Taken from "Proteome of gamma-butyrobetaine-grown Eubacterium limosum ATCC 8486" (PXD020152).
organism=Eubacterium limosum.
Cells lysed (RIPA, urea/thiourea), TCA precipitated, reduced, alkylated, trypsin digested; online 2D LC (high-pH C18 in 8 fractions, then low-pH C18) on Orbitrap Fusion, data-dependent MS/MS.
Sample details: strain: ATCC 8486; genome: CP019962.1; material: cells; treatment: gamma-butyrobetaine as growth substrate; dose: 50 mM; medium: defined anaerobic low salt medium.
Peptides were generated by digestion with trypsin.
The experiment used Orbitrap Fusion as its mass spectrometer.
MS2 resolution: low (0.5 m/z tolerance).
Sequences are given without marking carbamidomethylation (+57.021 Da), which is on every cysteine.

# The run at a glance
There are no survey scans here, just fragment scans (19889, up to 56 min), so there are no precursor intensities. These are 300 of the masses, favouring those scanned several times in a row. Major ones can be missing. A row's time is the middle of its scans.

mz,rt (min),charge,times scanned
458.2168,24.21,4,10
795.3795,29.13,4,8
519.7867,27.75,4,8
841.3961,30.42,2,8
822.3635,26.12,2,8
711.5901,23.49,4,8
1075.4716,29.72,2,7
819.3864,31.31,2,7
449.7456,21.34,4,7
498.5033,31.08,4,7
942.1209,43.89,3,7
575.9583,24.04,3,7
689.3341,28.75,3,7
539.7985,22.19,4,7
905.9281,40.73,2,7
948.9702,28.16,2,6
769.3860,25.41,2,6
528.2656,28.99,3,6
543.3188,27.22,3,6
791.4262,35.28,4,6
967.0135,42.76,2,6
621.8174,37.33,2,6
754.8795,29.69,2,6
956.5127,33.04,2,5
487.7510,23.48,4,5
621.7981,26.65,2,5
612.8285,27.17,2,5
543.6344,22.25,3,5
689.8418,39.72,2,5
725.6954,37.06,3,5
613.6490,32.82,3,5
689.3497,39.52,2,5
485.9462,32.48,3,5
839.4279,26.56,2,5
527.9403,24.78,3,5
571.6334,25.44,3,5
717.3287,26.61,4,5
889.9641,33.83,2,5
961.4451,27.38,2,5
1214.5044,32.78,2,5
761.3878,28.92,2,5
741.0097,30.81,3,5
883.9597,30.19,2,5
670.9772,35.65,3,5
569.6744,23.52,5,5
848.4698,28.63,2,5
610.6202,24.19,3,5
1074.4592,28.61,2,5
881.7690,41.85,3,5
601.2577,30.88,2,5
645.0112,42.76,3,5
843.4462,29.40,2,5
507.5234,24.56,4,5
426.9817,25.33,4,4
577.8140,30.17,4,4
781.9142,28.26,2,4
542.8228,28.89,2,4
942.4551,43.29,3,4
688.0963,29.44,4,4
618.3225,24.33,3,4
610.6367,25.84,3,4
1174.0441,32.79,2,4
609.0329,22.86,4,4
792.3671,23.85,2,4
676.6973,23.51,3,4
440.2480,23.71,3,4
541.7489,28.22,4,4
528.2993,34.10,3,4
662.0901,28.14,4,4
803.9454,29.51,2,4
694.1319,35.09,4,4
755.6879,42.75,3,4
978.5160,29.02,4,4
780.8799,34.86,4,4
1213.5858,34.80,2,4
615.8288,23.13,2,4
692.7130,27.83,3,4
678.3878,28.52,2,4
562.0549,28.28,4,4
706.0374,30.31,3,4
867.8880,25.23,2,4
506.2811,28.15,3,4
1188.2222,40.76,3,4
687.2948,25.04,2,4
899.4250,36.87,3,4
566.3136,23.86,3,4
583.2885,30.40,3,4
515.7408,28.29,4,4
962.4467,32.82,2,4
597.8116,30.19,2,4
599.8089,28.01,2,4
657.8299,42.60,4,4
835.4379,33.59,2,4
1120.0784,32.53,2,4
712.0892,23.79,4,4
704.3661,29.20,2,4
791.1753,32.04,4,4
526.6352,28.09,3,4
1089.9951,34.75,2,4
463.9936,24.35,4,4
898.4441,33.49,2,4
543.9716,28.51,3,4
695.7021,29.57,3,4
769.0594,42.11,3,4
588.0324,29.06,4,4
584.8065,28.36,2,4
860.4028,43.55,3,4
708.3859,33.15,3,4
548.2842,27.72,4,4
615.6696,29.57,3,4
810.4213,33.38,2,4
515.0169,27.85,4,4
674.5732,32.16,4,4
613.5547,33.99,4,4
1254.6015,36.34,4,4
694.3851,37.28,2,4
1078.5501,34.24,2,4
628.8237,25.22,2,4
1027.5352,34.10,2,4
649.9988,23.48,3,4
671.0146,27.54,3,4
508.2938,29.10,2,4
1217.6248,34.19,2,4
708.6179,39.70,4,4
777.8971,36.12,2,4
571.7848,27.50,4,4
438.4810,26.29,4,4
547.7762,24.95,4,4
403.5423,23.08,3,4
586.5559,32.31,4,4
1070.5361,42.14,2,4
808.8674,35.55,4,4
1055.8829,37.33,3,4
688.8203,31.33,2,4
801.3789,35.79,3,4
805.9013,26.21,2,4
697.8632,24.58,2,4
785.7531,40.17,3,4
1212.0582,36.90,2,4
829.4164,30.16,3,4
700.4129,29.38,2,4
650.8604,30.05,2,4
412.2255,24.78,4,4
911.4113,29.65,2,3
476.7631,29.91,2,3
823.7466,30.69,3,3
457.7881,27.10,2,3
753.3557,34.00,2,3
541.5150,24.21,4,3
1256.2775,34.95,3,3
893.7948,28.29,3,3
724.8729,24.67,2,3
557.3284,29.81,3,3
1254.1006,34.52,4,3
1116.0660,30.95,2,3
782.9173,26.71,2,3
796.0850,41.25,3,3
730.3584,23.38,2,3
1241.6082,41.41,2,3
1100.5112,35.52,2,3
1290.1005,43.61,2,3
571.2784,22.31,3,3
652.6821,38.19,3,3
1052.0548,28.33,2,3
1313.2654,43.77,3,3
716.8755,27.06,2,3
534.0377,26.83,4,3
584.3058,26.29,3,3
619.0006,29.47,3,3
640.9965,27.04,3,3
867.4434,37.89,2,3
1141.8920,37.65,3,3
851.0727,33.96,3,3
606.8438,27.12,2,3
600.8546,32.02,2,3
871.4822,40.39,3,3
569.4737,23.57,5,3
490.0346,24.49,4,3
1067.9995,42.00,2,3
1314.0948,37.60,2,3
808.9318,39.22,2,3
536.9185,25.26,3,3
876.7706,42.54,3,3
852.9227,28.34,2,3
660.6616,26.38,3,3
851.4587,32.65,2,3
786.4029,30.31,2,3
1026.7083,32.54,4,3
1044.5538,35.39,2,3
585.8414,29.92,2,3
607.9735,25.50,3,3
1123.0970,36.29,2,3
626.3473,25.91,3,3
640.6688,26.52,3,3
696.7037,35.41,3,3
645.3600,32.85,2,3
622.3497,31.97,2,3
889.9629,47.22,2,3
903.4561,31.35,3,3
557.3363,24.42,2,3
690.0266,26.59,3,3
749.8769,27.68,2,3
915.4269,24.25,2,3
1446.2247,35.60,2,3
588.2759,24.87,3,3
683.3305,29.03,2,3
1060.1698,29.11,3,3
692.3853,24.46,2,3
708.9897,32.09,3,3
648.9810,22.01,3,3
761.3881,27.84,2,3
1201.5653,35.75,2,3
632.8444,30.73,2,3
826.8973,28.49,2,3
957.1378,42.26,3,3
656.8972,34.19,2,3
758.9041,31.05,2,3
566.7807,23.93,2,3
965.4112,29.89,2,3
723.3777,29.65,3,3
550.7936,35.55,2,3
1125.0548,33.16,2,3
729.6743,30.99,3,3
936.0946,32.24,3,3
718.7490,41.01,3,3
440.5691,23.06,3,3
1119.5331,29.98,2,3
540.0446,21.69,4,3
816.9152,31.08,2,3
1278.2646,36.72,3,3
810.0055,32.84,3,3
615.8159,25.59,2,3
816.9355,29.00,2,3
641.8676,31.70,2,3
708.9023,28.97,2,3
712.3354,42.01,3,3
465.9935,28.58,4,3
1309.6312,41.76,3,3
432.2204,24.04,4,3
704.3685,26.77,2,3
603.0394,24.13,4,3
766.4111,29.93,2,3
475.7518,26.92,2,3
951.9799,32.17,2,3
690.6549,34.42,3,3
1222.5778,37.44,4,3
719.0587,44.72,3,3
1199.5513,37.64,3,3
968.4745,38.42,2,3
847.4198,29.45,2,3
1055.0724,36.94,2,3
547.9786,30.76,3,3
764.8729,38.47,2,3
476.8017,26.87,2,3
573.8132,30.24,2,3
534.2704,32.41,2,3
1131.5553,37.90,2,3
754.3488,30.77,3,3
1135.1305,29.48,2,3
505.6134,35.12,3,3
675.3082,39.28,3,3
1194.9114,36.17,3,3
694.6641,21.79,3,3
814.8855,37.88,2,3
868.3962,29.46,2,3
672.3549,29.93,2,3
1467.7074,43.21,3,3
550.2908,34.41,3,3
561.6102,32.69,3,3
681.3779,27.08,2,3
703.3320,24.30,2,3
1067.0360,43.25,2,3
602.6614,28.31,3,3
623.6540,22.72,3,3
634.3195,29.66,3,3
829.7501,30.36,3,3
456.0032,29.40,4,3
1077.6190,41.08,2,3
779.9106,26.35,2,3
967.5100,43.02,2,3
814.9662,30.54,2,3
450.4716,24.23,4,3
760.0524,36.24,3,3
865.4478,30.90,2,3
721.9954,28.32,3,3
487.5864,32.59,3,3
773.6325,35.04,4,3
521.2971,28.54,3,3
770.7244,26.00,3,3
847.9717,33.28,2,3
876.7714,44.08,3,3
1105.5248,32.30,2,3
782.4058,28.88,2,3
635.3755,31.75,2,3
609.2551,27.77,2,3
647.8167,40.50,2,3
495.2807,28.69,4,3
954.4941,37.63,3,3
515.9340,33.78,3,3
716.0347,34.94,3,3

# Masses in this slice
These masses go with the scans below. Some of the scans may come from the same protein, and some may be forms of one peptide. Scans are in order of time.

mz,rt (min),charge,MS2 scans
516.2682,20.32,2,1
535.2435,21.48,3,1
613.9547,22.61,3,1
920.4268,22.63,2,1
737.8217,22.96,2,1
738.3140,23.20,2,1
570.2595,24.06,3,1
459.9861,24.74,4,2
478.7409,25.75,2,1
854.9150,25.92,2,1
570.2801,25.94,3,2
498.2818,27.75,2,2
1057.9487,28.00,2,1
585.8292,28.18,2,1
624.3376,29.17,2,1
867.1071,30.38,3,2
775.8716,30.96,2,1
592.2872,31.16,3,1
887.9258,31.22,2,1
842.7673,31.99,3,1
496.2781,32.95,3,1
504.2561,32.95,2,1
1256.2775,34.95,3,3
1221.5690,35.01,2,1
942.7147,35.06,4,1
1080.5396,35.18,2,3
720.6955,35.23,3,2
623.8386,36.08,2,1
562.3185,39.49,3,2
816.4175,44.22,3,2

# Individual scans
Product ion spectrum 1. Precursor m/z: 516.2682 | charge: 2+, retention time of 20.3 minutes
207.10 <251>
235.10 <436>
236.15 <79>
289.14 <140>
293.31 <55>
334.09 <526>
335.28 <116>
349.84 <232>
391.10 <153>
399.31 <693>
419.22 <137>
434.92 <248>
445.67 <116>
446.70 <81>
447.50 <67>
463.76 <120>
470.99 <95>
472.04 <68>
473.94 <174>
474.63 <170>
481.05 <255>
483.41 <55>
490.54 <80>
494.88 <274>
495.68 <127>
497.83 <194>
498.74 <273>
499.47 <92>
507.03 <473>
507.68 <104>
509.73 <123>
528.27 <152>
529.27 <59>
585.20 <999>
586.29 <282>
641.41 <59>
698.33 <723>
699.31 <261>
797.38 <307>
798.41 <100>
Sequence: YAVIGHSER
P(correct): 99%
Protein: Triosephosphate isomerase (tpiA, A0AAC9QR18)
Marked peaks: a(2) = 207.10; b(2) = 235.10; y(5)²⁺ = 293.31; b(3) = 334.09; y(6)²⁺ = 349.84; y(3) = 391.10; y(7)²⁺ = 399.31; a(4) = 419.22; y(8)²⁺ = 434.92; precursor-H2O²⁺ = 507.03; y(4) = 528.27; y(4) 13C = 529.27; y(5) = 585.20; y(5) 13C = 586.29; b(6) = 641.41; y(6) = 698.33; y(6) 13C = 699.31; y(7) = 797.38; y(7) 13C = 798.41

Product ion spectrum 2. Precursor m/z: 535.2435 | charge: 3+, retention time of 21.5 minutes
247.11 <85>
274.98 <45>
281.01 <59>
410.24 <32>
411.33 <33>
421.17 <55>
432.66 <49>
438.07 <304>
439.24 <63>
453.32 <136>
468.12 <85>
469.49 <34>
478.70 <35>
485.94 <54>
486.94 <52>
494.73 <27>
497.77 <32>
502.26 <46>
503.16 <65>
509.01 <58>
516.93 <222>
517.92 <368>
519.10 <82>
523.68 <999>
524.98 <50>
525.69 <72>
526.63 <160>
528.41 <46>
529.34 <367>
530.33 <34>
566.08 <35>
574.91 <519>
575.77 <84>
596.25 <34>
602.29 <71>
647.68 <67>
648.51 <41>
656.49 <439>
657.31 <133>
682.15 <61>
Sequence: EYYNETDEAVN[Deamidated]KK
P(correct): 80%
Other contenders: EYYN[Deamidated]ETDEAVNKK (10%)
Too few site-determining ions to place the modification firmly.
Protein: Triosephosphate isomerase (tpiA, A0AAC9QR18)
Marked peaks (first sequence): y(11)³⁺ or b(3)-H2O = 438.07; y(8)²⁺ = 453.32; y(9)²⁺ = 517.92; precursor-H2O³⁺ = 529.34; y(10)²⁺ = 574.91; y(11)²⁺ = 656.49

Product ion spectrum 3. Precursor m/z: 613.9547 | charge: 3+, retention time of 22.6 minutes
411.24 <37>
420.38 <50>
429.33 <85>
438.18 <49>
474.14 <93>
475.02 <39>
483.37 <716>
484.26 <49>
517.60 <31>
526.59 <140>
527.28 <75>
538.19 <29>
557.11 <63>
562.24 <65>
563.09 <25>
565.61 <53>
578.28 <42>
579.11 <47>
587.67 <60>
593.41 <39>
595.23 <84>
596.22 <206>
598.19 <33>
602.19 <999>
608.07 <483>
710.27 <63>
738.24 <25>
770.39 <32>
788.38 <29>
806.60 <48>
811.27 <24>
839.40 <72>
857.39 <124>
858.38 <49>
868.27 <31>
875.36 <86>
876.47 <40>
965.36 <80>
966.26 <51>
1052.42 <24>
Sequence: EVHLHATSPGTDCYPR
P(correct): 99%
Protein: Homocysteine biosynthesis enzyme sulfur-incorporation domain-containing protein (B2M23_08225, A0AAC9QTR8)
Marked peaks: b(8)-H2O²⁺ = 429.33; b(8)²⁺ = 438.18; y(8)-H2O²⁺ = 474.14; y(8)²⁺ = 483.37; y(9)²⁺ = 526.59; y(4) = 595.23; b(5)-H2O = 598.19; precursor-H2O³⁺ = 608.07; y(5) = 710.27; b(7)-H2O = 770.39; b(7) = 788.38; y(14)²⁺ = 806.60; y(6) = 811.27; b(8)-H2O = 857.39; b(8)-H2O 13C = 858.38; y(7) = 868.27; b(8) = 875.36; b(8) 13C = 876.47; y(8) = 965.36; y(8) 13C = 966.26; y(9) = 1052.42

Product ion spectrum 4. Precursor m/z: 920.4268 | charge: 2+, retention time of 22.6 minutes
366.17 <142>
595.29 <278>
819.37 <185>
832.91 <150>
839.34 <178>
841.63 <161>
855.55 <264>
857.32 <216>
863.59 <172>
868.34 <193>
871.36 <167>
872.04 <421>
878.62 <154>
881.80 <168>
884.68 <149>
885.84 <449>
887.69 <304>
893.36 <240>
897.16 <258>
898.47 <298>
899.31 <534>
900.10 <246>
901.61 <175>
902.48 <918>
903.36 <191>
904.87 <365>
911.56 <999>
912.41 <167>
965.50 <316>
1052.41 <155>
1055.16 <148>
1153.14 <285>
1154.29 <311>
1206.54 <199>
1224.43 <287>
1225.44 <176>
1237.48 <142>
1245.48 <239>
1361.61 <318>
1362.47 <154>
Same neutral mass as scan 3, at another charge and at about the same time. Recurring here: that scan's y(4), y(7), y(8) and y(9).
Sequence: EVHLHATSPGTDCYPR
P(correct): 99%
Protein: Homocysteine biosynthesis enzyme sulfur-incorporation domain-containing protein (B2M23_08225, A0AAC9QTR8)
Marked peaks: b(3) = 366.17; y(4) = 595.29; b(8)-H2O = 857.32; y(7) = 868.34; precursor-H2O²⁺ = 911.56; y(8) = 965.50; y(9) = 1052.41; y(11)-H2O = 1206.54; y(11) = 1224.43; y(11) 13C = 1225.44; b(12) = 1245.48; y(12) = 1361.61; y(12) 13C = 1362.47

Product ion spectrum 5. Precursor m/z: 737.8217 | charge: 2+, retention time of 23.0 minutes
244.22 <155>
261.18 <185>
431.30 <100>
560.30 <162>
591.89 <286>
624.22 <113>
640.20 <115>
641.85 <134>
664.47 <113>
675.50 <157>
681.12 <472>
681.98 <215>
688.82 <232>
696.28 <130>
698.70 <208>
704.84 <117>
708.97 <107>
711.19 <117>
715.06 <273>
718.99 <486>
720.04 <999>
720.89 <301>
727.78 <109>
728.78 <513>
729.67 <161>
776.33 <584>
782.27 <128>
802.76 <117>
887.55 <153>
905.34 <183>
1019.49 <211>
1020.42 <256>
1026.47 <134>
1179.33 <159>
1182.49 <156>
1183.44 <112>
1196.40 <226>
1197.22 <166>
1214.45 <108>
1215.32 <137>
Sequence: EYYNETDEAVNK
P(correct): 99%
Protein: Triosephosphate isomerase (tpiA, A0AAC9QR18)
Marked peaks: y(2)-NH3 = 244.22; y(2) = 261.18; y(4) = 431.30; y(5) = 560.30; y(10)²⁺ = 591.89; y(11)-H2O²⁺ = 664.47; b(5)-H2O = 681.12; b(5)-H2O 13C = 681.98; precursor-H2O²⁺ = 728.78; y(7) = 776.33; b(6)-H2O = 782.27; y(8) = 905.34; y(9) = 1019.49; y(10) = 1182.49; y(10) 13C = 1183.44; b(10)-H2O = 1196.40; b(10)-H2O 13C = 1197.22; b(10) = 1214.45

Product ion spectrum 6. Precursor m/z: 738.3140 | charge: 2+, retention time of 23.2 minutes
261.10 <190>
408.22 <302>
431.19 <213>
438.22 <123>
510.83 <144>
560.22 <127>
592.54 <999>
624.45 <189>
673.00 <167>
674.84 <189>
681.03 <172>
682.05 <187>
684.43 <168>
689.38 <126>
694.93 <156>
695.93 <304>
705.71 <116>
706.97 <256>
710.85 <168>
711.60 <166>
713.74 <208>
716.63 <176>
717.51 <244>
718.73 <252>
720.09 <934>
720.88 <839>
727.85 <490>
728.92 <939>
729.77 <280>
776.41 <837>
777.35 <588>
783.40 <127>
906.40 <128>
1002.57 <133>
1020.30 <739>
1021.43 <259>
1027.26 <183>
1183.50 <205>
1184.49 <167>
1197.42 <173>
Sequence: EYYN[Deamidated]ETDEAVNK
P(correct): 40%
Protein: Triosephosphate isomerase (tpiA, A0AAC9QR18), if the peptide is right
Marked peaks: y(2) = 261.10; y(4) = 431.19; b(3)-H2O = 438.22; y(9)²⁺ = 510.83; y(5) = 560.22; y(10)²⁺ = 592.54; b(5)-H2O = 682.05; precursor-H2O²⁺ = 728.92; y(7) = 776.41; y(9) = 1020.30; y(9) 13C = 1021.43; b(8)-H2O = 1027.26; y(10) = 1183.50; y(10) 13C = 1184.49; b(10)-H2O = 1197.42

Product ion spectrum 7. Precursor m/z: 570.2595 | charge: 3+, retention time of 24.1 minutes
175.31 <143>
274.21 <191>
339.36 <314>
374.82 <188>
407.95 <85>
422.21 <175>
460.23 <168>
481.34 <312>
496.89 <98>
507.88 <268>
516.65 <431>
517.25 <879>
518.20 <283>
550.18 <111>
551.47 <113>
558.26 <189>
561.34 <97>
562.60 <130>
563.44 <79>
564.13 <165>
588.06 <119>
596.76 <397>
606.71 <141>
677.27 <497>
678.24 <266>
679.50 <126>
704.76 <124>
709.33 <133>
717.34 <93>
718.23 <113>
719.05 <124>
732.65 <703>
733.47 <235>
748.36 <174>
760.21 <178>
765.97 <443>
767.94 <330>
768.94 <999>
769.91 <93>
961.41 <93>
Sequence: TASKEEADEACGWVR
P(correct): 99%
Protein: Triosephosphate isomerase (tpiA, A0AAC9QR18)
Marked peaks: y(2) = 274.21; y(5)²⁺ = 339.36; y(6)²⁺ = 374.82; y(3) = 460.23; b(9)²⁺ = 481.34; y(8)²⁺ = 496.89; b(10)-H2O²⁺ = 507.88; b(10)²⁺ = 516.65; y(4) or b(5) = 517.25; y(10)²⁺ or b(11)²⁺ = 596.76; y(5) = 677.27; y(5) 13C = 678.24; b(13)-H2O²⁺ = 709.33; b(7) = 717.34; b(13)²⁺ = 718.23; y(6) = 748.36; b(14)²⁺ = 767.94; y(13)²⁺ = 768.94; b(9) = 961.41

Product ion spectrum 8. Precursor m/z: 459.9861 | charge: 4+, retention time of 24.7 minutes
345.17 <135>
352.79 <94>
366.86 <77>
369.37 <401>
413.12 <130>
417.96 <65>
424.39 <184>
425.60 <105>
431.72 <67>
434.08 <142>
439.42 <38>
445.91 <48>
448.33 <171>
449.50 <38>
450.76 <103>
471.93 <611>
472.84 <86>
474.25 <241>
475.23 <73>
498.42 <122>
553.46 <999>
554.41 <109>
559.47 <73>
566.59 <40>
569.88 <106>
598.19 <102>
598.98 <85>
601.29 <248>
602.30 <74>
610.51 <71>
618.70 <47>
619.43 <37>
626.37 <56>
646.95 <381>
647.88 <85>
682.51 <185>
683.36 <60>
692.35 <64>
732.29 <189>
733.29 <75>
Sequence: KTIEEMYGKDPAEAVR
P(correct): 99%
Protein: Triosephosphate isomerase (tpiA, A0AAC9QR18)
Marked peaks: y(3) = 345.17; y(10)³⁺ = 369.37; y(11)³⁺ = 413.12; b(7)²⁺ = 448.33; y(9)²⁺ = 471.93; y(4) = 474.25; y(4) 13C = 475.23; y(10)²⁺ = 553.46; b(10)²⁺ = 598.19; b(5) = 601.29; b(5) 13C = 602.30; y(11)²⁺ = 618.70; b(11)²⁺ = 646.95; b(12)²⁺ = 682.51; b(6) = 732.29; b(6) 13C = 733.29

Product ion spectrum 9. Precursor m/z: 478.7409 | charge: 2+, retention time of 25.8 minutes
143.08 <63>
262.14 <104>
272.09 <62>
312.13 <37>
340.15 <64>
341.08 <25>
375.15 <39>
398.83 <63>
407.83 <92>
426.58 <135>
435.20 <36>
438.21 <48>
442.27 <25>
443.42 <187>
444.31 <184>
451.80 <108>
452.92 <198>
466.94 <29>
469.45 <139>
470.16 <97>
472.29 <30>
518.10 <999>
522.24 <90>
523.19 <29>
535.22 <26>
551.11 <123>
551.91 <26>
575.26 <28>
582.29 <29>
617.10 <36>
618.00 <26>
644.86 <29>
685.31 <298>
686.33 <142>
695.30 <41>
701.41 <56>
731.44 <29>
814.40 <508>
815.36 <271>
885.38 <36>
Sequence: AAEYFIDK
P(correct): 99%
Protein: Metal-dependent hydrolase (ELLFYP34_02852, A0A6N3CUK4)
Marked peaks: b(2) = 143.08; y(2) = 262.14; b(3) = 272.09; y(3) = 375.15; y(6)²⁺ = 407.83; b(4) = 435.20; y(7)²⁺ = 443.42; y(4) = 522.24; y(4) 13C = 523.19; b(5) = 582.29; y(5) = 685.31; y(5) 13C = 686.33; b(6) = 695.30; y(6) = 814.40; y(6) 13C = 815.36; y(7) = 885.38

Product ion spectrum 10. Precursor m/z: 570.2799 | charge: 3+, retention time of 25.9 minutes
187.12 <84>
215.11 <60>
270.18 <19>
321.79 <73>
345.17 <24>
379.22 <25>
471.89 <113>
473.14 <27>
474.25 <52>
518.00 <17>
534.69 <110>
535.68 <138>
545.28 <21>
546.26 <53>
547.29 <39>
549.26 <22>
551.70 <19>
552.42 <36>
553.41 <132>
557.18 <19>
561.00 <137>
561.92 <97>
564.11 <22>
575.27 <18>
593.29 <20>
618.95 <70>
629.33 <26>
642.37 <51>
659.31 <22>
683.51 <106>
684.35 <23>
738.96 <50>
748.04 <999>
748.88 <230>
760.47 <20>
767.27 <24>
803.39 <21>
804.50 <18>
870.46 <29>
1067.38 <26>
Compared with scan 8, the neutral mass is about 128.10 Da lighter. Shared peaks include scan 8's y(3), y(4), y(9)²⁺, y(10)²⁺ and y(11)²⁺. Shifted by that mass: that scan's b(5) to 473.14 (b(4) here).
Sequence: TIEEMYGKDPAEAVR
P(correct): 99%
Protein: Triosephosphate isomerase (tpiA, A0AAC9QR18)
Marked peaks: a(2) = 187.12; b(2) = 215.11; y(6)²⁺ = 321.79; y(3) = 345.17; y(7)²⁺ = 379.22; y(9)²⁺ = 471.89; b(4) = 473.14; y(4) = 474.25; b(9)²⁺ = 534.69; y(5) = 545.28; y(10)²⁺ = 553.41; y(11)²⁺ = 618.95; y(6) = 642.37; y(12)²⁺ = 683.51; y(13)-H2O²⁺ = 738.96; y(13)²⁺ = 748.04; b(6) = 767.27; b(9) = 1067.38

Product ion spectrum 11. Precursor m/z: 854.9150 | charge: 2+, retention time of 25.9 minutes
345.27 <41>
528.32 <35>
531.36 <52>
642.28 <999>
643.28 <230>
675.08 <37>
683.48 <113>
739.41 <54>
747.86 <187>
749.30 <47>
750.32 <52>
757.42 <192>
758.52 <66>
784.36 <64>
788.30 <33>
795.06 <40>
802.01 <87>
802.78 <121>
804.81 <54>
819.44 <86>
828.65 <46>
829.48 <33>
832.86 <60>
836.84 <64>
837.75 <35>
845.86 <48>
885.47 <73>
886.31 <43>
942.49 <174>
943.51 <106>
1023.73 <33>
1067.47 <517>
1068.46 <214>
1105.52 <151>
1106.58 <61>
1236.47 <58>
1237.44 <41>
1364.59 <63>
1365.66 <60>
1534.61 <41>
The same neutral mass as scan 10, at another charge and at about the same time. The peaks in common include that scan's b(9), y(3), y(6), y(12)²⁺ and y(13)²⁺.
Sequence: TIEEMYGKDPAEAVR
P(correct): 99%
Protein: Triosephosphate isomerase (tpiA, A0AAC9QR18)
Marked peaks: y(3) = 345.27; y(5)-NH3 = 528.32; y(6) = 642.28; y(6) 13C = 643.28; y(12)²⁺ = 683.48; y(13)²⁺ = 747.86; b(6)-H2O = 749.30; b(6)-NH3 = 750.32; y(7) = 757.42; y(7) 13C = 758.52; precursor-H2O²⁺ = 845.86; y(8) = 885.47; y(8) 13C = 886.31; y(9) = 942.49; y(9) 13C = 943.51; b(9) = 1067.47; b(9) 13C = 1068.46; y(10) = 1105.52; y(10) 13C = 1106.58; y(11) = 1236.47; y(11) 13C = 1237.44; b(12) = 1364.59; b(14) = 1534.61

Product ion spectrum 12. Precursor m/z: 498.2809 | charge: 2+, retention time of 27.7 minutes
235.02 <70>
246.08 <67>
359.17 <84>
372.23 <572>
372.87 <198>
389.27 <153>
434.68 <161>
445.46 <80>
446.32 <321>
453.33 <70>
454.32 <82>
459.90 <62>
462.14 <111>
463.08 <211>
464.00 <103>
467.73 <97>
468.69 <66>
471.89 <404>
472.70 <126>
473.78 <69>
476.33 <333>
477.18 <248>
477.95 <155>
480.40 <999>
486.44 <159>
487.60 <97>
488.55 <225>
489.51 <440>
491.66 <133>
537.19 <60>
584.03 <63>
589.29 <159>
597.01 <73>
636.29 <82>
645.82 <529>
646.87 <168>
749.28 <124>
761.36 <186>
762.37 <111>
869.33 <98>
Sequence: FSTASLITR
P(correct): 90%
Protein: ABC transporter (B2M23_09075, A0AAC9QU05)
Marked peaks: b(2) = 235.02; y(7)-H2O²⁺ or y(3)-NH3 = 372.23; y(3) = 389.27; precursor-H2O²⁺ = 489.51; y(5) or b(6)-H2O = 589.29; y(7) = 761.36; y(7) 13C = 762.37

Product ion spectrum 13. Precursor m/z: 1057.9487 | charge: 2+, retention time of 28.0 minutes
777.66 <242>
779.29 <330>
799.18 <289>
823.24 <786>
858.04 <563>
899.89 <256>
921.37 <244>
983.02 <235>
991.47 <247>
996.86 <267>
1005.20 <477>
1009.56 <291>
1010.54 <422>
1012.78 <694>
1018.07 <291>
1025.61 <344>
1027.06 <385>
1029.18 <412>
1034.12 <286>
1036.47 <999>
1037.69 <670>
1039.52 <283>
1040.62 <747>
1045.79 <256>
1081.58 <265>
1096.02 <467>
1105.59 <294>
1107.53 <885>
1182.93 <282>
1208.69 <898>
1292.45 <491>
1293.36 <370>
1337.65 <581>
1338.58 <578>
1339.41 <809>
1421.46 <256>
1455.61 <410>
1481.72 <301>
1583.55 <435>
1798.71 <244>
Sequence: GSTASQEDMTANVDDMDLSK
P(correct): 90%
Protein: ABC transporter (B2M23_09075, A0AAC9QU05)
Marked peaks: y(7) = 823.24; y(16)²⁺ = 899.89; b(10)-NH3 = 991.47; y(9) = 1036.47; y(10) = 1107.53; y(11) = 1208.69; b(13) = 1292.45; b(13) 13C = 1293.36; y(12) = 1339.41; y(14) = 1583.55; y(16) = 1798.71

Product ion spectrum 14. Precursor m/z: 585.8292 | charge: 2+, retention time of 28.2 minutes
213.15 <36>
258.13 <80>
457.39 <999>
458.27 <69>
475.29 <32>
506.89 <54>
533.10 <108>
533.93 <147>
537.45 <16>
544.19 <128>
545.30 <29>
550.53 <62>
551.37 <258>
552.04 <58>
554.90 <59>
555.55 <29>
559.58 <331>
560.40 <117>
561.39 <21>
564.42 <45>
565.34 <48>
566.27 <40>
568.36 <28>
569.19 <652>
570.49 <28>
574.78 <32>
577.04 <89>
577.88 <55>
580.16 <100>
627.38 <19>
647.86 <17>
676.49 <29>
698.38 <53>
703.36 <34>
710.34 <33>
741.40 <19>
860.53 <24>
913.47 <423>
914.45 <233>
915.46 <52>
Sequence: TGVPIDLSAAAR
P(correct): 90%
Protein: Type 1 encapsulin shell protein (B2M23_04905, A0AAC9W2G4)
Marked peaks: b(3) = 258.13; y(9)²⁺ = 457.39; y(5) = 475.29; y(10)²⁺ = 506.89; b(6)-H2O = 565.34; precursor-H2O²⁺ = 577.04; y(7) = 703.36; y(9) = 913.47; y(9) 13C = 914.45

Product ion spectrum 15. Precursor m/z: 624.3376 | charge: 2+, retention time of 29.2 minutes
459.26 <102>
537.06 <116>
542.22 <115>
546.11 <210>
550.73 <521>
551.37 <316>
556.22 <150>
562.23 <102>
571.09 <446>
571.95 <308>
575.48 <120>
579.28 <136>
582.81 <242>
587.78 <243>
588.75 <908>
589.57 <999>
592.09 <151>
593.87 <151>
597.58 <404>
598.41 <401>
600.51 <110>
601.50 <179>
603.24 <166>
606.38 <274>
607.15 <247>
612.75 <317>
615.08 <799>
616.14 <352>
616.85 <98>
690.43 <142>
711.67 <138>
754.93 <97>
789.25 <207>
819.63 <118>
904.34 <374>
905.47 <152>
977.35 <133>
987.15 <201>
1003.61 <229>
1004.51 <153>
Sequence: FPVN[Deamidated]NTLNSLK
P(correct): 40%
Other contenders: FPVNNTLN[Deamidated]SLK (10%)
Too few site-determining ions to place the modification firmly.
Protein: Homocysteine biosynthesis enzyme sulfur-incorporation domain-containing protein (B2M23_08225, A0AAC9QTR8), if the peptide is right
Marked peaks (first sequence): b(4) = 459.26; y(10)²⁺ = 550.73; b(5)-NH3 or y(5)-H2O = 556.22; precursor-H2O²⁺ = 615.08; y(7) = 789.25; y(8) = 904.34; y(8) 13C = 905.47; y(9) = 1003.61; y(9) 13C = 1004.51

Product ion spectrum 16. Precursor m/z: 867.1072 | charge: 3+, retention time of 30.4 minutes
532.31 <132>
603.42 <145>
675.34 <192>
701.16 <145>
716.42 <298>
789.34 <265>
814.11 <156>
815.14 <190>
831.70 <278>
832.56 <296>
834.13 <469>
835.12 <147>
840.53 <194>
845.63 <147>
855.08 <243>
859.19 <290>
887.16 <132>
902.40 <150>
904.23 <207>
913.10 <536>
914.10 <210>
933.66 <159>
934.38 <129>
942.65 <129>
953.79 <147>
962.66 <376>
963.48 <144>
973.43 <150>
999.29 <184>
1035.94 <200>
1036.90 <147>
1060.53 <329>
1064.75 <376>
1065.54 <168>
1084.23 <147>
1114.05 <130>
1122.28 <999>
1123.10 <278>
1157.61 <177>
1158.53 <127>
Sequence: unidentified

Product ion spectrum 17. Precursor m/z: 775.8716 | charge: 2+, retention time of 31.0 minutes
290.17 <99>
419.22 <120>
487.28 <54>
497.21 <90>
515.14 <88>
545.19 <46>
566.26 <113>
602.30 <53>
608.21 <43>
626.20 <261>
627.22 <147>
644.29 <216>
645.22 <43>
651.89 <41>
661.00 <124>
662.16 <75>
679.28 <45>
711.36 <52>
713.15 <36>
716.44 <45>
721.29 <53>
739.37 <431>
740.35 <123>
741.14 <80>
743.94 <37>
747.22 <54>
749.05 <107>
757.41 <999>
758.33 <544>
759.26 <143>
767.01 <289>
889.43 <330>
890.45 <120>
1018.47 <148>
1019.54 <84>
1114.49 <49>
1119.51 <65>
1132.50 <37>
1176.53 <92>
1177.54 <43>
Sequence: ETGSGTEIPLFEDR
P(correct): 99%
Protein: Metal-dependent hydrolase (ELLFYP34_02852, A0A6N3CUK4)
Marked peaks: y(2) = 290.17; y(3) = 419.22; b(6)-H2O = 515.14; y(4) = 566.26; b(7)-H2O = 644.29; y(12)-H2O²⁺ = 651.89; y(12)²⁺ = 661.00; y(5) = 679.28; y(13)²⁺ = 711.36; a(8) = 747.22; b(8)-H2O = 757.41; b(8)-H2O 13C = 758.33; precursor-H2O²⁺ = 767.01; y(7) = 889.43; y(7) 13C = 890.45; y(8) = 1018.47; y(8) 13C = 1019.54; b(11)-H2O = 1114.49; y(9) = 1119.51; b(11) = 1132.50; y(10) = 1176.53; y(10) 13C = 1177.54

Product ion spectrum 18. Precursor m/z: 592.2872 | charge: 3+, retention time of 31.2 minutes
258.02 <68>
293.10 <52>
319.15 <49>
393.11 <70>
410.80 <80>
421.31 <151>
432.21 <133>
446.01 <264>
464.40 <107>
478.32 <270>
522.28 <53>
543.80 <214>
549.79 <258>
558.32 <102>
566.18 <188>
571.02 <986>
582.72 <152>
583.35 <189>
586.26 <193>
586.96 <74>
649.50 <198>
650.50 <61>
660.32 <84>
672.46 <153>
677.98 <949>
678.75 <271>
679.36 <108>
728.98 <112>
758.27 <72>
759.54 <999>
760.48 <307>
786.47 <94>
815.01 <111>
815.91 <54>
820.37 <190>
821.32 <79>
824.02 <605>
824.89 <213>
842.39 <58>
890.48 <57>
Sequence: GAEYGGAHVICDLIDGK
P(correct): 99%
Protein: Homocysteine biosynthesis enzyme sulfur-incorporation domain-containing protein (B2M23_08225, A0AAC9QTR8)
Marked peaks: b(3) = 258.02; y(3) = 319.15; y(7)²⁺ = 410.80; b(4) = 421.31; y(4) = 432.21; b(5) or b(10)²⁺ = 478.32; b(11)²⁺ = 558.32; y(12)²⁺ = 649.50; y(6) = 660.32; b(13)²⁺ = 672.46; y(13)²⁺ = 677.98; b(14)²⁺ = 728.98; y(14)²⁺ = 759.54; b(15)²⁺ = 786.47; b(16)²⁺ or y(15)-H2O²⁺ = 815.01; y(7) = 820.37; y(7) 13C = 821.32; y(15)²⁺ = 824.02; b(9) = 842.39

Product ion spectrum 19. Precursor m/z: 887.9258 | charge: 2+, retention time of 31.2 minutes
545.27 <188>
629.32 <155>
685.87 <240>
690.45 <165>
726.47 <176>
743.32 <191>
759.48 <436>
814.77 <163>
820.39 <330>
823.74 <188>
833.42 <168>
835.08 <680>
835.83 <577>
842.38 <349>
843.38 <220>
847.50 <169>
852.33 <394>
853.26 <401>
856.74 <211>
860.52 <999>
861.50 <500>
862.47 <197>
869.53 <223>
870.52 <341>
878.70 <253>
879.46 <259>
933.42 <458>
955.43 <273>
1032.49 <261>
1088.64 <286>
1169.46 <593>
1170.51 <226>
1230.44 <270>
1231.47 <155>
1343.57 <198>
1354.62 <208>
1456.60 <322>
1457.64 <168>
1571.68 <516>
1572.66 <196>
The same neutral mass as scan 18, in a different charge state and at about the same time. Recurring here: scan 18's b(9), y(7) and y(14)²⁺.
Sequence: GAEYGGAHVICDLIDGK
P(correct): 99%
Protein: Homocysteine biosynthesis enzyme sulfur-incorporation domain-containing protein (B2M23_08225, A0AAC9QTR8)
Marked peaks: y(5) = 545.27; b(8) = 743.32; y(14)²⁺ = 759.48; b(16)²⁺ or y(15)-H2O²⁺ = 814.77; y(7) = 820.39; b(9) = 842.38; b(9) 13C = 843.38; precursor-H2O²⁺ = 878.70; y(8) = 933.42; b(10) = 955.43; y(9) = 1032.49; y(10) = 1169.46; y(10) 13C = 1170.51; b(12) = 1230.44; b(12) 13C = 1231.47; b(13) = 1343.57; y(13) = 1354.62; b(14) = 1456.60; b(14) 13C = 1457.64; b(15) = 1571.68; b(15) 13C = 1572.66

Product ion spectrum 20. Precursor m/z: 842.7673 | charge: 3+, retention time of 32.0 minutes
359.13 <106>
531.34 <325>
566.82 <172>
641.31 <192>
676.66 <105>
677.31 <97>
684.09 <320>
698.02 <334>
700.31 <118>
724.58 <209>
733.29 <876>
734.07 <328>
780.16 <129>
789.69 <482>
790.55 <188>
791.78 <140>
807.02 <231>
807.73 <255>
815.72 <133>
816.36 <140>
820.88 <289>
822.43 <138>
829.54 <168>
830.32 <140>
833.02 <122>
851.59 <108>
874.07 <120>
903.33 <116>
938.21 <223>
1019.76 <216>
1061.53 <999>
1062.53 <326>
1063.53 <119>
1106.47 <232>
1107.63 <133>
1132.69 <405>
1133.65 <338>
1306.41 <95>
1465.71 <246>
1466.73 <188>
Sequence: IFVPAHAEATEDIAPLAQYNIDK
P(correct): 90%
Protein: MBL fold metallo-hydrolase (B2M23_17600, A0AAC9QX84)
Marked peaks: y(9)²⁺ = 531.34; y(10)²⁺ = 566.82; b(12)²⁺ = 641.31; b(13)²⁺ = 698.02; b(14)-H2O²⁺ = 724.58; b(14)²⁺ = 733.29; y(6) = 780.16; y(15)-H2O²⁺ = 822.43; b(16)-H2O²⁺ = 829.54; y(7) = 851.59; b(17)²⁺ = 874.07; b(18)²⁺ = 938.21; b(19)²⁺ = 1019.76; y(9) = 1061.53; y(9) 13C = 1062.53; y(10) = 1132.69; b(14) = 1465.71; b(14) 13C = 1466.73

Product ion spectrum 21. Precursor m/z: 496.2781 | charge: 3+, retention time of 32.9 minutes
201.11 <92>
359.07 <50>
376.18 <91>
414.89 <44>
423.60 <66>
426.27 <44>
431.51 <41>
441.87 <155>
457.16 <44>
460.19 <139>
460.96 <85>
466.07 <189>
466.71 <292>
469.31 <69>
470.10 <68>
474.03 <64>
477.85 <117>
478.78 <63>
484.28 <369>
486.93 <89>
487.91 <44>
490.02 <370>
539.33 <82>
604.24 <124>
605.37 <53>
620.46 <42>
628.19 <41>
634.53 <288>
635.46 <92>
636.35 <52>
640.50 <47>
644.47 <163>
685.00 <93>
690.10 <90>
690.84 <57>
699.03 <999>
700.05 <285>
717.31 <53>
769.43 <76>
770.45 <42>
Sequence: no reliable match

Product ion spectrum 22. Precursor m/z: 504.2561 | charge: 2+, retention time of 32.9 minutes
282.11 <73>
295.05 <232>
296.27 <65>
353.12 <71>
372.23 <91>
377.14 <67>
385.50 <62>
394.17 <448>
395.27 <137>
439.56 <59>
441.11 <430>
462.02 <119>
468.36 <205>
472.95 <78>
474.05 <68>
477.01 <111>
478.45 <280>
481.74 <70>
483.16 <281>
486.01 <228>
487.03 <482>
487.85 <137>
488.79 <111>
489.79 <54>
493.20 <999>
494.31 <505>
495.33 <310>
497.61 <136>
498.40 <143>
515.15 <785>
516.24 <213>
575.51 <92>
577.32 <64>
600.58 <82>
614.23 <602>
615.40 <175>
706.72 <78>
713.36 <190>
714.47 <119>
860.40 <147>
Sequence: NSEAIVVFE
P(correct): 95%
Protein: Type 1 encapsulin shell protein (B2M23_04905, A0AAC9W2G4)
Marked peaks: y(2) = 295.05; y(3)-NH3 = 377.14; y(3) = 394.17; y(3) 13C = 395.27; y(4) = 493.20; b(5) = 515.15; b(5) 13C = 516.24; b(6) = 614.23; b(6) 13C = 615.40; b(7) = 713.36; b(8) = 860.40

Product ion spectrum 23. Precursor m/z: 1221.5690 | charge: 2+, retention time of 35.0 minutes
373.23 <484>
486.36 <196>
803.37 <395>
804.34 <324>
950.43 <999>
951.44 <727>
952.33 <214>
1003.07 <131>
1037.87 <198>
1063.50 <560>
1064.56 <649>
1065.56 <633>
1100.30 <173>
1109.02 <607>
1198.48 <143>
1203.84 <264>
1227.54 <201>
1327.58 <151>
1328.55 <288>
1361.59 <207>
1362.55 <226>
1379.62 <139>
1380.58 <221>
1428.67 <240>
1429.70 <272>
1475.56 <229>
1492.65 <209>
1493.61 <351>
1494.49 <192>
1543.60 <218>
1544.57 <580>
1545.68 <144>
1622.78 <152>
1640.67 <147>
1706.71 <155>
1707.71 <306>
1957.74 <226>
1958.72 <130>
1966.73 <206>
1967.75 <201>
Sequence: ILSYGSDYDTTYIFSDDIPEK
P(correct): 99%
Protein: Metal-dependent hydrolase (ELLFYP34_02852, A0A6N3CUK4)
Marked peaks: y(3) = 373.23; y(4) = 486.36; y(7) = 803.37; y(8) = 950.43; y(8) 13C = 951.44; y(9) = 1063.50; b(11)-H2O = 1198.48; y(11) = 1327.58; b(12)-H2O = 1361.59; b(12)-NH3 = 1362.55; b(12) = 1379.62; y(12) = 1428.67; b(13) = 1492.65; y(13) = 1543.60; y(14) = 1706.71

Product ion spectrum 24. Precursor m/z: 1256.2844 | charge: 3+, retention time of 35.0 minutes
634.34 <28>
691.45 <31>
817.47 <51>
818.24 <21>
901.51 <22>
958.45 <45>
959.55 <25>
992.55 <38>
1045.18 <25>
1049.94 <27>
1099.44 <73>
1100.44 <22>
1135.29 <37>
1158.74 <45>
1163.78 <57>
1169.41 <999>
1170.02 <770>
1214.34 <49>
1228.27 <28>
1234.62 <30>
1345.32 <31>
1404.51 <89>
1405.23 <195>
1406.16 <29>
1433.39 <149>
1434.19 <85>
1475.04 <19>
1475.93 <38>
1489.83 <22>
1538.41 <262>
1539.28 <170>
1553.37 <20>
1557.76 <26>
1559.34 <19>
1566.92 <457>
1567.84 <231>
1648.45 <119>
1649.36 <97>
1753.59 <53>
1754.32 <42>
Sequence: FLPLYGPLGPGAQSVAVDSSDKDENFEDGVVQTTGR via the M+1 peak
P(correct): 90%
Protein: Type 1 encapsulin shell protein (B2M23_04905, A0AAC9W2G4)
Marked peaks: b(5) = 634.34; b(6) = 691.45; y(8) = 817.47; b(8) = 901.51; b(9) = 958.45; b(9) 13C = 959.55; y(18)²⁺ = 992.55; y(31)³⁺ = 1045.18; y(19)²⁺ = 1049.94; y(21)²⁺ = 1135.29; y(34)³⁺ = 1169.41; y(23)²⁺ = 1228.27; y(27)²⁺ = 1404.51; y(28)²⁺ = 1433.39; y(29)²⁺ = 1489.83; y(30)²⁺ = 1538.41; b(30)²⁺ = 1553.37; y(31)-H2O²⁺ = 1557.76; y(31)²⁺ or y(14) = 1566.92; y(32)²⁺ = 1648.45; y(34)²⁺ = 1753.59

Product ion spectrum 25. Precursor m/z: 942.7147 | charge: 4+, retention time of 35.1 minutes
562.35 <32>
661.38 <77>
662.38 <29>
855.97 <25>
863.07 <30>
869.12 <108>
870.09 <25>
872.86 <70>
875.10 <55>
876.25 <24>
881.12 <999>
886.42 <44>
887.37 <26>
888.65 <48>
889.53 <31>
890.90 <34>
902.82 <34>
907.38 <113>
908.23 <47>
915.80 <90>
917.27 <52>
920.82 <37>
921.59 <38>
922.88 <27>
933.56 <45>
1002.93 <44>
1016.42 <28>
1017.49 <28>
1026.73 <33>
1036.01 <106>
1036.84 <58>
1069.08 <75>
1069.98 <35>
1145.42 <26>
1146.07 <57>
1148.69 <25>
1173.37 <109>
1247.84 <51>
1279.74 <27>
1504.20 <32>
Sequence: FLPLYGPLGPGAQSVAVDSSDKDENFEDGVVQTTGR via the M+2 peak
P(correct): 60%
Protein: Type 1 encapsulin shell protein (B2M23_04905, A0AAC9W2G4), if the peptide is right
Marked peaks: y(5) = 562.35; y(6) = 661.38; y(6) 13C = 662.38; b(25)²⁺ = 1279.74

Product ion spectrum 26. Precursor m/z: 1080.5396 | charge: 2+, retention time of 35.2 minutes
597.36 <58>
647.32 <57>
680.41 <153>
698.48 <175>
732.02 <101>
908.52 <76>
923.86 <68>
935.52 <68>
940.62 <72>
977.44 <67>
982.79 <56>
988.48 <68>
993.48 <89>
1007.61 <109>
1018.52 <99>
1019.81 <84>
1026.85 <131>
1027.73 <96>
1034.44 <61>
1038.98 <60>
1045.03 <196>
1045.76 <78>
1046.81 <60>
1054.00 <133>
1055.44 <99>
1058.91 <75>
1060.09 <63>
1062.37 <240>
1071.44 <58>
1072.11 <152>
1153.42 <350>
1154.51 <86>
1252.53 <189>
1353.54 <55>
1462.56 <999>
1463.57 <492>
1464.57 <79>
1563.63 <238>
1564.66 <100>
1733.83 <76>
Sequence: ALELGLTPIVCCGETLEER
P(correct): 99%
Protein: Triosephosphate isomerase (tpiA, A0AAC9QR18)
Marked peaks: b(6) = 597.36; y(5) = 647.32; b(7)-H2O = 680.41; b(7) = 698.48; y(12)²⁺ = 732.02; b(9) = 908.52; y(16)²⁺ = 923.86; y(17)²⁺ = 988.48; y(8) = 993.48; b(10) = 1007.61; y(18)²⁺ = 1045.03; precursor-H2O²⁺ = 1071.44; y(9) = 1153.42; y(9) 13C = 1154.51; y(10) = 1252.53; y(12) = 1462.56; y(12) 13C = 1463.57; y(13) = 1563.63; y(13) 13C = 1564.66; y(15) = 1733.83

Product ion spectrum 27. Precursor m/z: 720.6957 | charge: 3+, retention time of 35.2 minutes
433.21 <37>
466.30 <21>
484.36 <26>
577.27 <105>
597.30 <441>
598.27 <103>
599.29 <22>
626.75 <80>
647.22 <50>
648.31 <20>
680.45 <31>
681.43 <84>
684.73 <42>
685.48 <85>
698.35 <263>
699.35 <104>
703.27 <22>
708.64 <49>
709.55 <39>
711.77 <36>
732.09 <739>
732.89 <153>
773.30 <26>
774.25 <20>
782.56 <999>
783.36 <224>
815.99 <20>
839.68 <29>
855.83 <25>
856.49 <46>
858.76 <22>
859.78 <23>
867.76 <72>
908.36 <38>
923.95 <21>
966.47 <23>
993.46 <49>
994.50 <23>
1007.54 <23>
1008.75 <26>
Same neutral mass as scan 26, at another charge and at about the same time. Shared peaks include scan 26's b(6), b(7), b(9), b(10), y(5), y(12)²⁺ and y(16)²⁺.
Sequence: ALELGLTPIVCCGETLEER
P(correct): 99%
Protein: Triosephosphate isomerase (tpiA, A0AAC9QR18)
Marked peaks: y(3) = 433.21; b(5)-H2O = 466.30; b(5) = 484.36; y(9)²⁺ = 577.27; b(6) = 597.30; b(6) 13C = 598.27; y(10)²⁺ = 626.75; y(5) = 647.22; y(5) 13C = 648.31; b(7) = 698.35; b(7) 13C = 699.35; y(12)²⁺ = 732.09; y(13)²⁺ = 782.56; b(9) = 908.36; y(16)²⁺ = 923.95; b(10) = 1007.54

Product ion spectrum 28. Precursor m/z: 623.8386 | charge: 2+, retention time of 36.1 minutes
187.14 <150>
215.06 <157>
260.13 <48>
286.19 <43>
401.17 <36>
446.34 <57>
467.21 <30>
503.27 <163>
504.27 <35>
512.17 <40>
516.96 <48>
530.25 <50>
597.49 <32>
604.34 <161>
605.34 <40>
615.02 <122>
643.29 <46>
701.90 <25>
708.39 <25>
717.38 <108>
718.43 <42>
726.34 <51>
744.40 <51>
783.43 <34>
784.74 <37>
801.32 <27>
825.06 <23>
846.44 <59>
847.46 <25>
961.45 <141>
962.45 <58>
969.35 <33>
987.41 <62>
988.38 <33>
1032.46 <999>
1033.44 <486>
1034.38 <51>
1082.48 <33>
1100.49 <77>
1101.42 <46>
Sequence: TIADELTGWIK
P(correct): 99%
Protein: Homocysteine biosynthesis enzyme sulfur-incorporation domain-containing protein (B2M23_08225, A0AAC9QTR8)
Marked peaks: a(2) = 187.14; b(2) = 215.06; y(2) = 260.13; b(3) = 286.19; b(4) = 401.17; y(3) = 446.34; y(4) = 503.27; y(4) 13C = 504.27; b(5)-H2O = 512.17; y(9)²⁺ = 516.96; b(5) = 530.25; y(5) = 604.34; y(5) 13C = 605.34; precursor-H2O²⁺ = 615.02; b(6) = 643.29; y(6) = 717.38; y(6) 13C = 718.43; b(7)-H2O = 726.34; b(7) = 744.40; b(8)-H2O = 783.43; b(8) = 801.32; y(7) = 846.44; y(7) 13C = 847.46; y(8) = 961.45; y(8) 13C = 962.45; b(9)-H2O = 969.35; b(9) = 987.41; b(9) 13C = 988.38; y(9) = 1032.46; y(9) 13C = 1033.44; b(10)-H2O = 1082.48; b(10) = 1100.49; b(10) 13C = 1101.42

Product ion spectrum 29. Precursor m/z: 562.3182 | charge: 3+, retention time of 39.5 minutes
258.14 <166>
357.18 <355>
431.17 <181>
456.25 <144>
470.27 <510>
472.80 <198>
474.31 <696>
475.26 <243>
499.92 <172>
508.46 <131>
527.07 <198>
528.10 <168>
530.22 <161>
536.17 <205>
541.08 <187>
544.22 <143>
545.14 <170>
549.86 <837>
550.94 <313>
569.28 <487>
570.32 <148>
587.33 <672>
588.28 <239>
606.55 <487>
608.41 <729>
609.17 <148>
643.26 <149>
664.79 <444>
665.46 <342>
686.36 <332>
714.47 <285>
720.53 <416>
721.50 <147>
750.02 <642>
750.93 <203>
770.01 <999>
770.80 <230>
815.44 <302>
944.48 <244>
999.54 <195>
Sequence: GEAVIVTAEEVIDIVK
P(correct): 99%
Protein: Homocysteine biosynthesis enzyme sulfur-incorporation domain-containing protein (B2M23_08225, A0AAC9QTR8)
Marked peaks: b(3) = 258.14; b(4) = 357.18; y(4)-H2O = 456.25; b(5) = 470.27; y(8)²⁺ = 472.80; y(4) = 474.31; y(4) 13C = 475.26; y(9)²⁺ = 508.46; b(11)²⁺ = 549.86; b(6) = 569.28; y(5) = 587.33; y(5) 13C = 588.28; b(12)²⁺ = 606.55; y(11)²⁺ = 608.41; y(12)²⁺ = 664.79; y(6) = 686.36; y(13)²⁺ = 714.47; b(14)²⁺ = 720.53; y(14)²⁺ = 750.02; b(15)²⁺ = 770.01; y(7) = 815.44; y(8) = 944.48; b(10) = 999.54

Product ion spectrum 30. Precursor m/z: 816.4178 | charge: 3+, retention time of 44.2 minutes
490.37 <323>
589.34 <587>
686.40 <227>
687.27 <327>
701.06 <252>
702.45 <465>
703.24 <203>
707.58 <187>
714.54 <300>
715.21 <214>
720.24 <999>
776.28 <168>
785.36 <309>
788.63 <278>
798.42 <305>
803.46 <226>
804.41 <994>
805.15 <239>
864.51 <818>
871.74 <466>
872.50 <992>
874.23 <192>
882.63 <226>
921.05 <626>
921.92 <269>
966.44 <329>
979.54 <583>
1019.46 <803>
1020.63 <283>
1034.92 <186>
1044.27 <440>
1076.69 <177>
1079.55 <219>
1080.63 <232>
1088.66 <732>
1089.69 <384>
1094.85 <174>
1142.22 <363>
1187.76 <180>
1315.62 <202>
Sequence: EAAPFGDALWEQIDTTIVETLK
P(correct): 90%
Protein: Type 1 encapsulin shell protein (B2M23_04905, A0AAC9W2G4)
Marked peaks: y(4) = 490.37; y(5) = 589.34; y(12)-H2O²⁺ = 686.40; y(6) = 702.45; b(13)²⁺ = 715.21; y(13)²⁺ = 788.63; y(7) = 803.46; b(16)-H2O²⁺ = 864.51; b(9) = 872.50; b(17)-H2O²⁺ = 921.05; y(17)²⁺ = 966.44; b(18)²⁺ = 979.54; y(9) = 1019.46; y(9) 13C = 1020.63; b(19)-H2O²⁺ = 1034.92; b(19)²⁺ = 1044.27; y(19)-H2O²⁺ = 1079.55; y(19)²⁺ = 1088.66; b(20)²⁺ = 1094.85; b(21)-H2O²⁺ = 1142.22; b(11) = 1187.76; b(12) = 1315.62

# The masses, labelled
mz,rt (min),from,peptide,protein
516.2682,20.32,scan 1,YAVIGHSER,tpiA
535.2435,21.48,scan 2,EYYNETDEAVN[Deamidated]KK (site uncertain),tpiA
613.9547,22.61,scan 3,EVHLHATSPGTDCYPR,Homocysteine biosynthesis enzyme sulfur-incorporation domain-containing protein (A0AAC9QTR8)
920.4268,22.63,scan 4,EVHLHATSPGTDCYPR,Homocysteine biosynthesis enzyme sulfur-incorporation domain-containing protein (A0AAC9QTR8)
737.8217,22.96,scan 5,EYYNETDEAVNK,tpiA
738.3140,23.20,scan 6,EYYN[Deamidated]ETDEAVNK (only a guess),"tpiA, if the peptide is right"
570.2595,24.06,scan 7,TASKEEADEACGWVR,tpiA
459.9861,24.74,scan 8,KTIEEMYGKDPAEAVR,tpiA
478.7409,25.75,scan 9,AAEYFIDK,Metal-dependent hydrolase (A0A6N3CUK4)
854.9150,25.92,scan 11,TIEEMYGKDPAEAVR,tpiA
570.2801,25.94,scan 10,TIEEMYGKDPAEAVR,tpiA
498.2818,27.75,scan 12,FSTASLITR,ABC transporter (A0AAC9QU05)
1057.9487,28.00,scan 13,GSTASQEDMTANVDDMDLSK,ABC transporter (A0AAC9QU05)
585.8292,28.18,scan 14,TGVPIDLSAAAR,Type 1 encapsulin shell protein (A0AAC9W2G4)
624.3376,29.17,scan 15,FPVN[Deamidated]NTLNSLK (only a guess),"Homocysteine biosynthesis enzyme sulfur-incorporation domain-containing protein (A0AAC9QTR8), if the peptide is right"
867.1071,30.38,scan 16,no label,-
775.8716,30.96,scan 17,ETGSGTEIPLFEDR,Metal-dependent hydrolase (A0A6N3CUK4)
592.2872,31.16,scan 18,GAEYGGAHVICDLIDGK,Homocysteine biosynthesis enzyme sulfur-incorporation domain-containing protein (A0AAC9QTR8)
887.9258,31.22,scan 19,GAEYGGAHVICDLIDGK,Homocysteine biosynthesis enzyme sulfur-incorporation domain-containing protein (A0AAC9QTR8)
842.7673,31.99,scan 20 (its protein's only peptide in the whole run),IFVPAHAEATEDIAPLAQYNIDK,MBL fold metallo-hydrolase (A0AAC9QX84) (rests on one peptide)
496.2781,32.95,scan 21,no label,-
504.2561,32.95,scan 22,NSEAIVVFE,Type 1 encapsulin shell protein (A0AAC9W2G4)
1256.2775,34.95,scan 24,FLPLYGPLGPGAQSVAVDSSDKDENFEDGVVQTTGR via the M+1 peak,Type 1 encapsulin shell protein (A0AAC9W2G4)
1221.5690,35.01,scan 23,ILSYGSDYDTTYIFSDDIPEK,Metal-dependent hydrolase (A0A6N3CUK4)
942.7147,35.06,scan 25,FLPLYGPLGPGAQSVAVDSSDKDENFEDGVVQTTGR via the M+2 peak (uncertain),"Type 1 encapsulin shell protein (A0AAC9W2G4), if the peptide is right"
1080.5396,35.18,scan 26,ALELGLTPIVCCGETLEER,tpiA
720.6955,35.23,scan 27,ALELGLTPIVCCGETLEER,tpiA
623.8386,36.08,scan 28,TIADELTGWIK,Homocysteine biosynthesis enzyme sulfur-incorporation domain-containing protein (A0AAC9QTR8)
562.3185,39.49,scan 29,GEAVIVTAEEVIDIVK,Homocysteine biosynthesis enzyme sulfur-incorporation domain-containing protein (A0AAC9QTR8)
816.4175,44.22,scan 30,EAAPFGDALWEQIDTTIVETLK,Type 1 encapsulin shell protein (A0AAC9W2G4)

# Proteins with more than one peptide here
- Scans 1, 2, 5, 7, 8, 10, 11, 26 and 27: 7 peptides of Triosephosphate isomerase (tpiA, A0AAC9QR18). These scans cover residues 90-98, 100-112, 116-134 and 175-205 of its 246 residues. Scan 6 may belong here too.
- Scans 3, 4, 18, 19, 28 and 29: 4 peptides of Homocysteine biosynthesis enzyme sulfur-incorporation domain-containing protein (B2M23_08225, A0AAC9QTR8). These scans cover residues 15-30, 101-133 and 346-356 of its 386 residues. Scan 15 may belong here too.
- Scans 9, 17 and 23: 3 peptides of Metal-dependent hydrolase (ELLFYP34_02852, A0A6N3CUK4). These scans cover residues 55-75, 179-186 and 211-224 of its 231 residues.
- Scans 12 and 13: 2 peptides of ABC transporter (B2M23_09075, A0AAC9QU05). These scans cover residues 142-161 and 274-282 of its 745 residues.
- Scans 14, 22, 24 and 30: 4 peptides of Type 1 encapsulin shell protein (B2M23_04905, A0AAC9W2G4). These scans cover residues 7-28, 36-71, 96-107 and 261-269 of its 269 residues. Scan 25 may belong here too.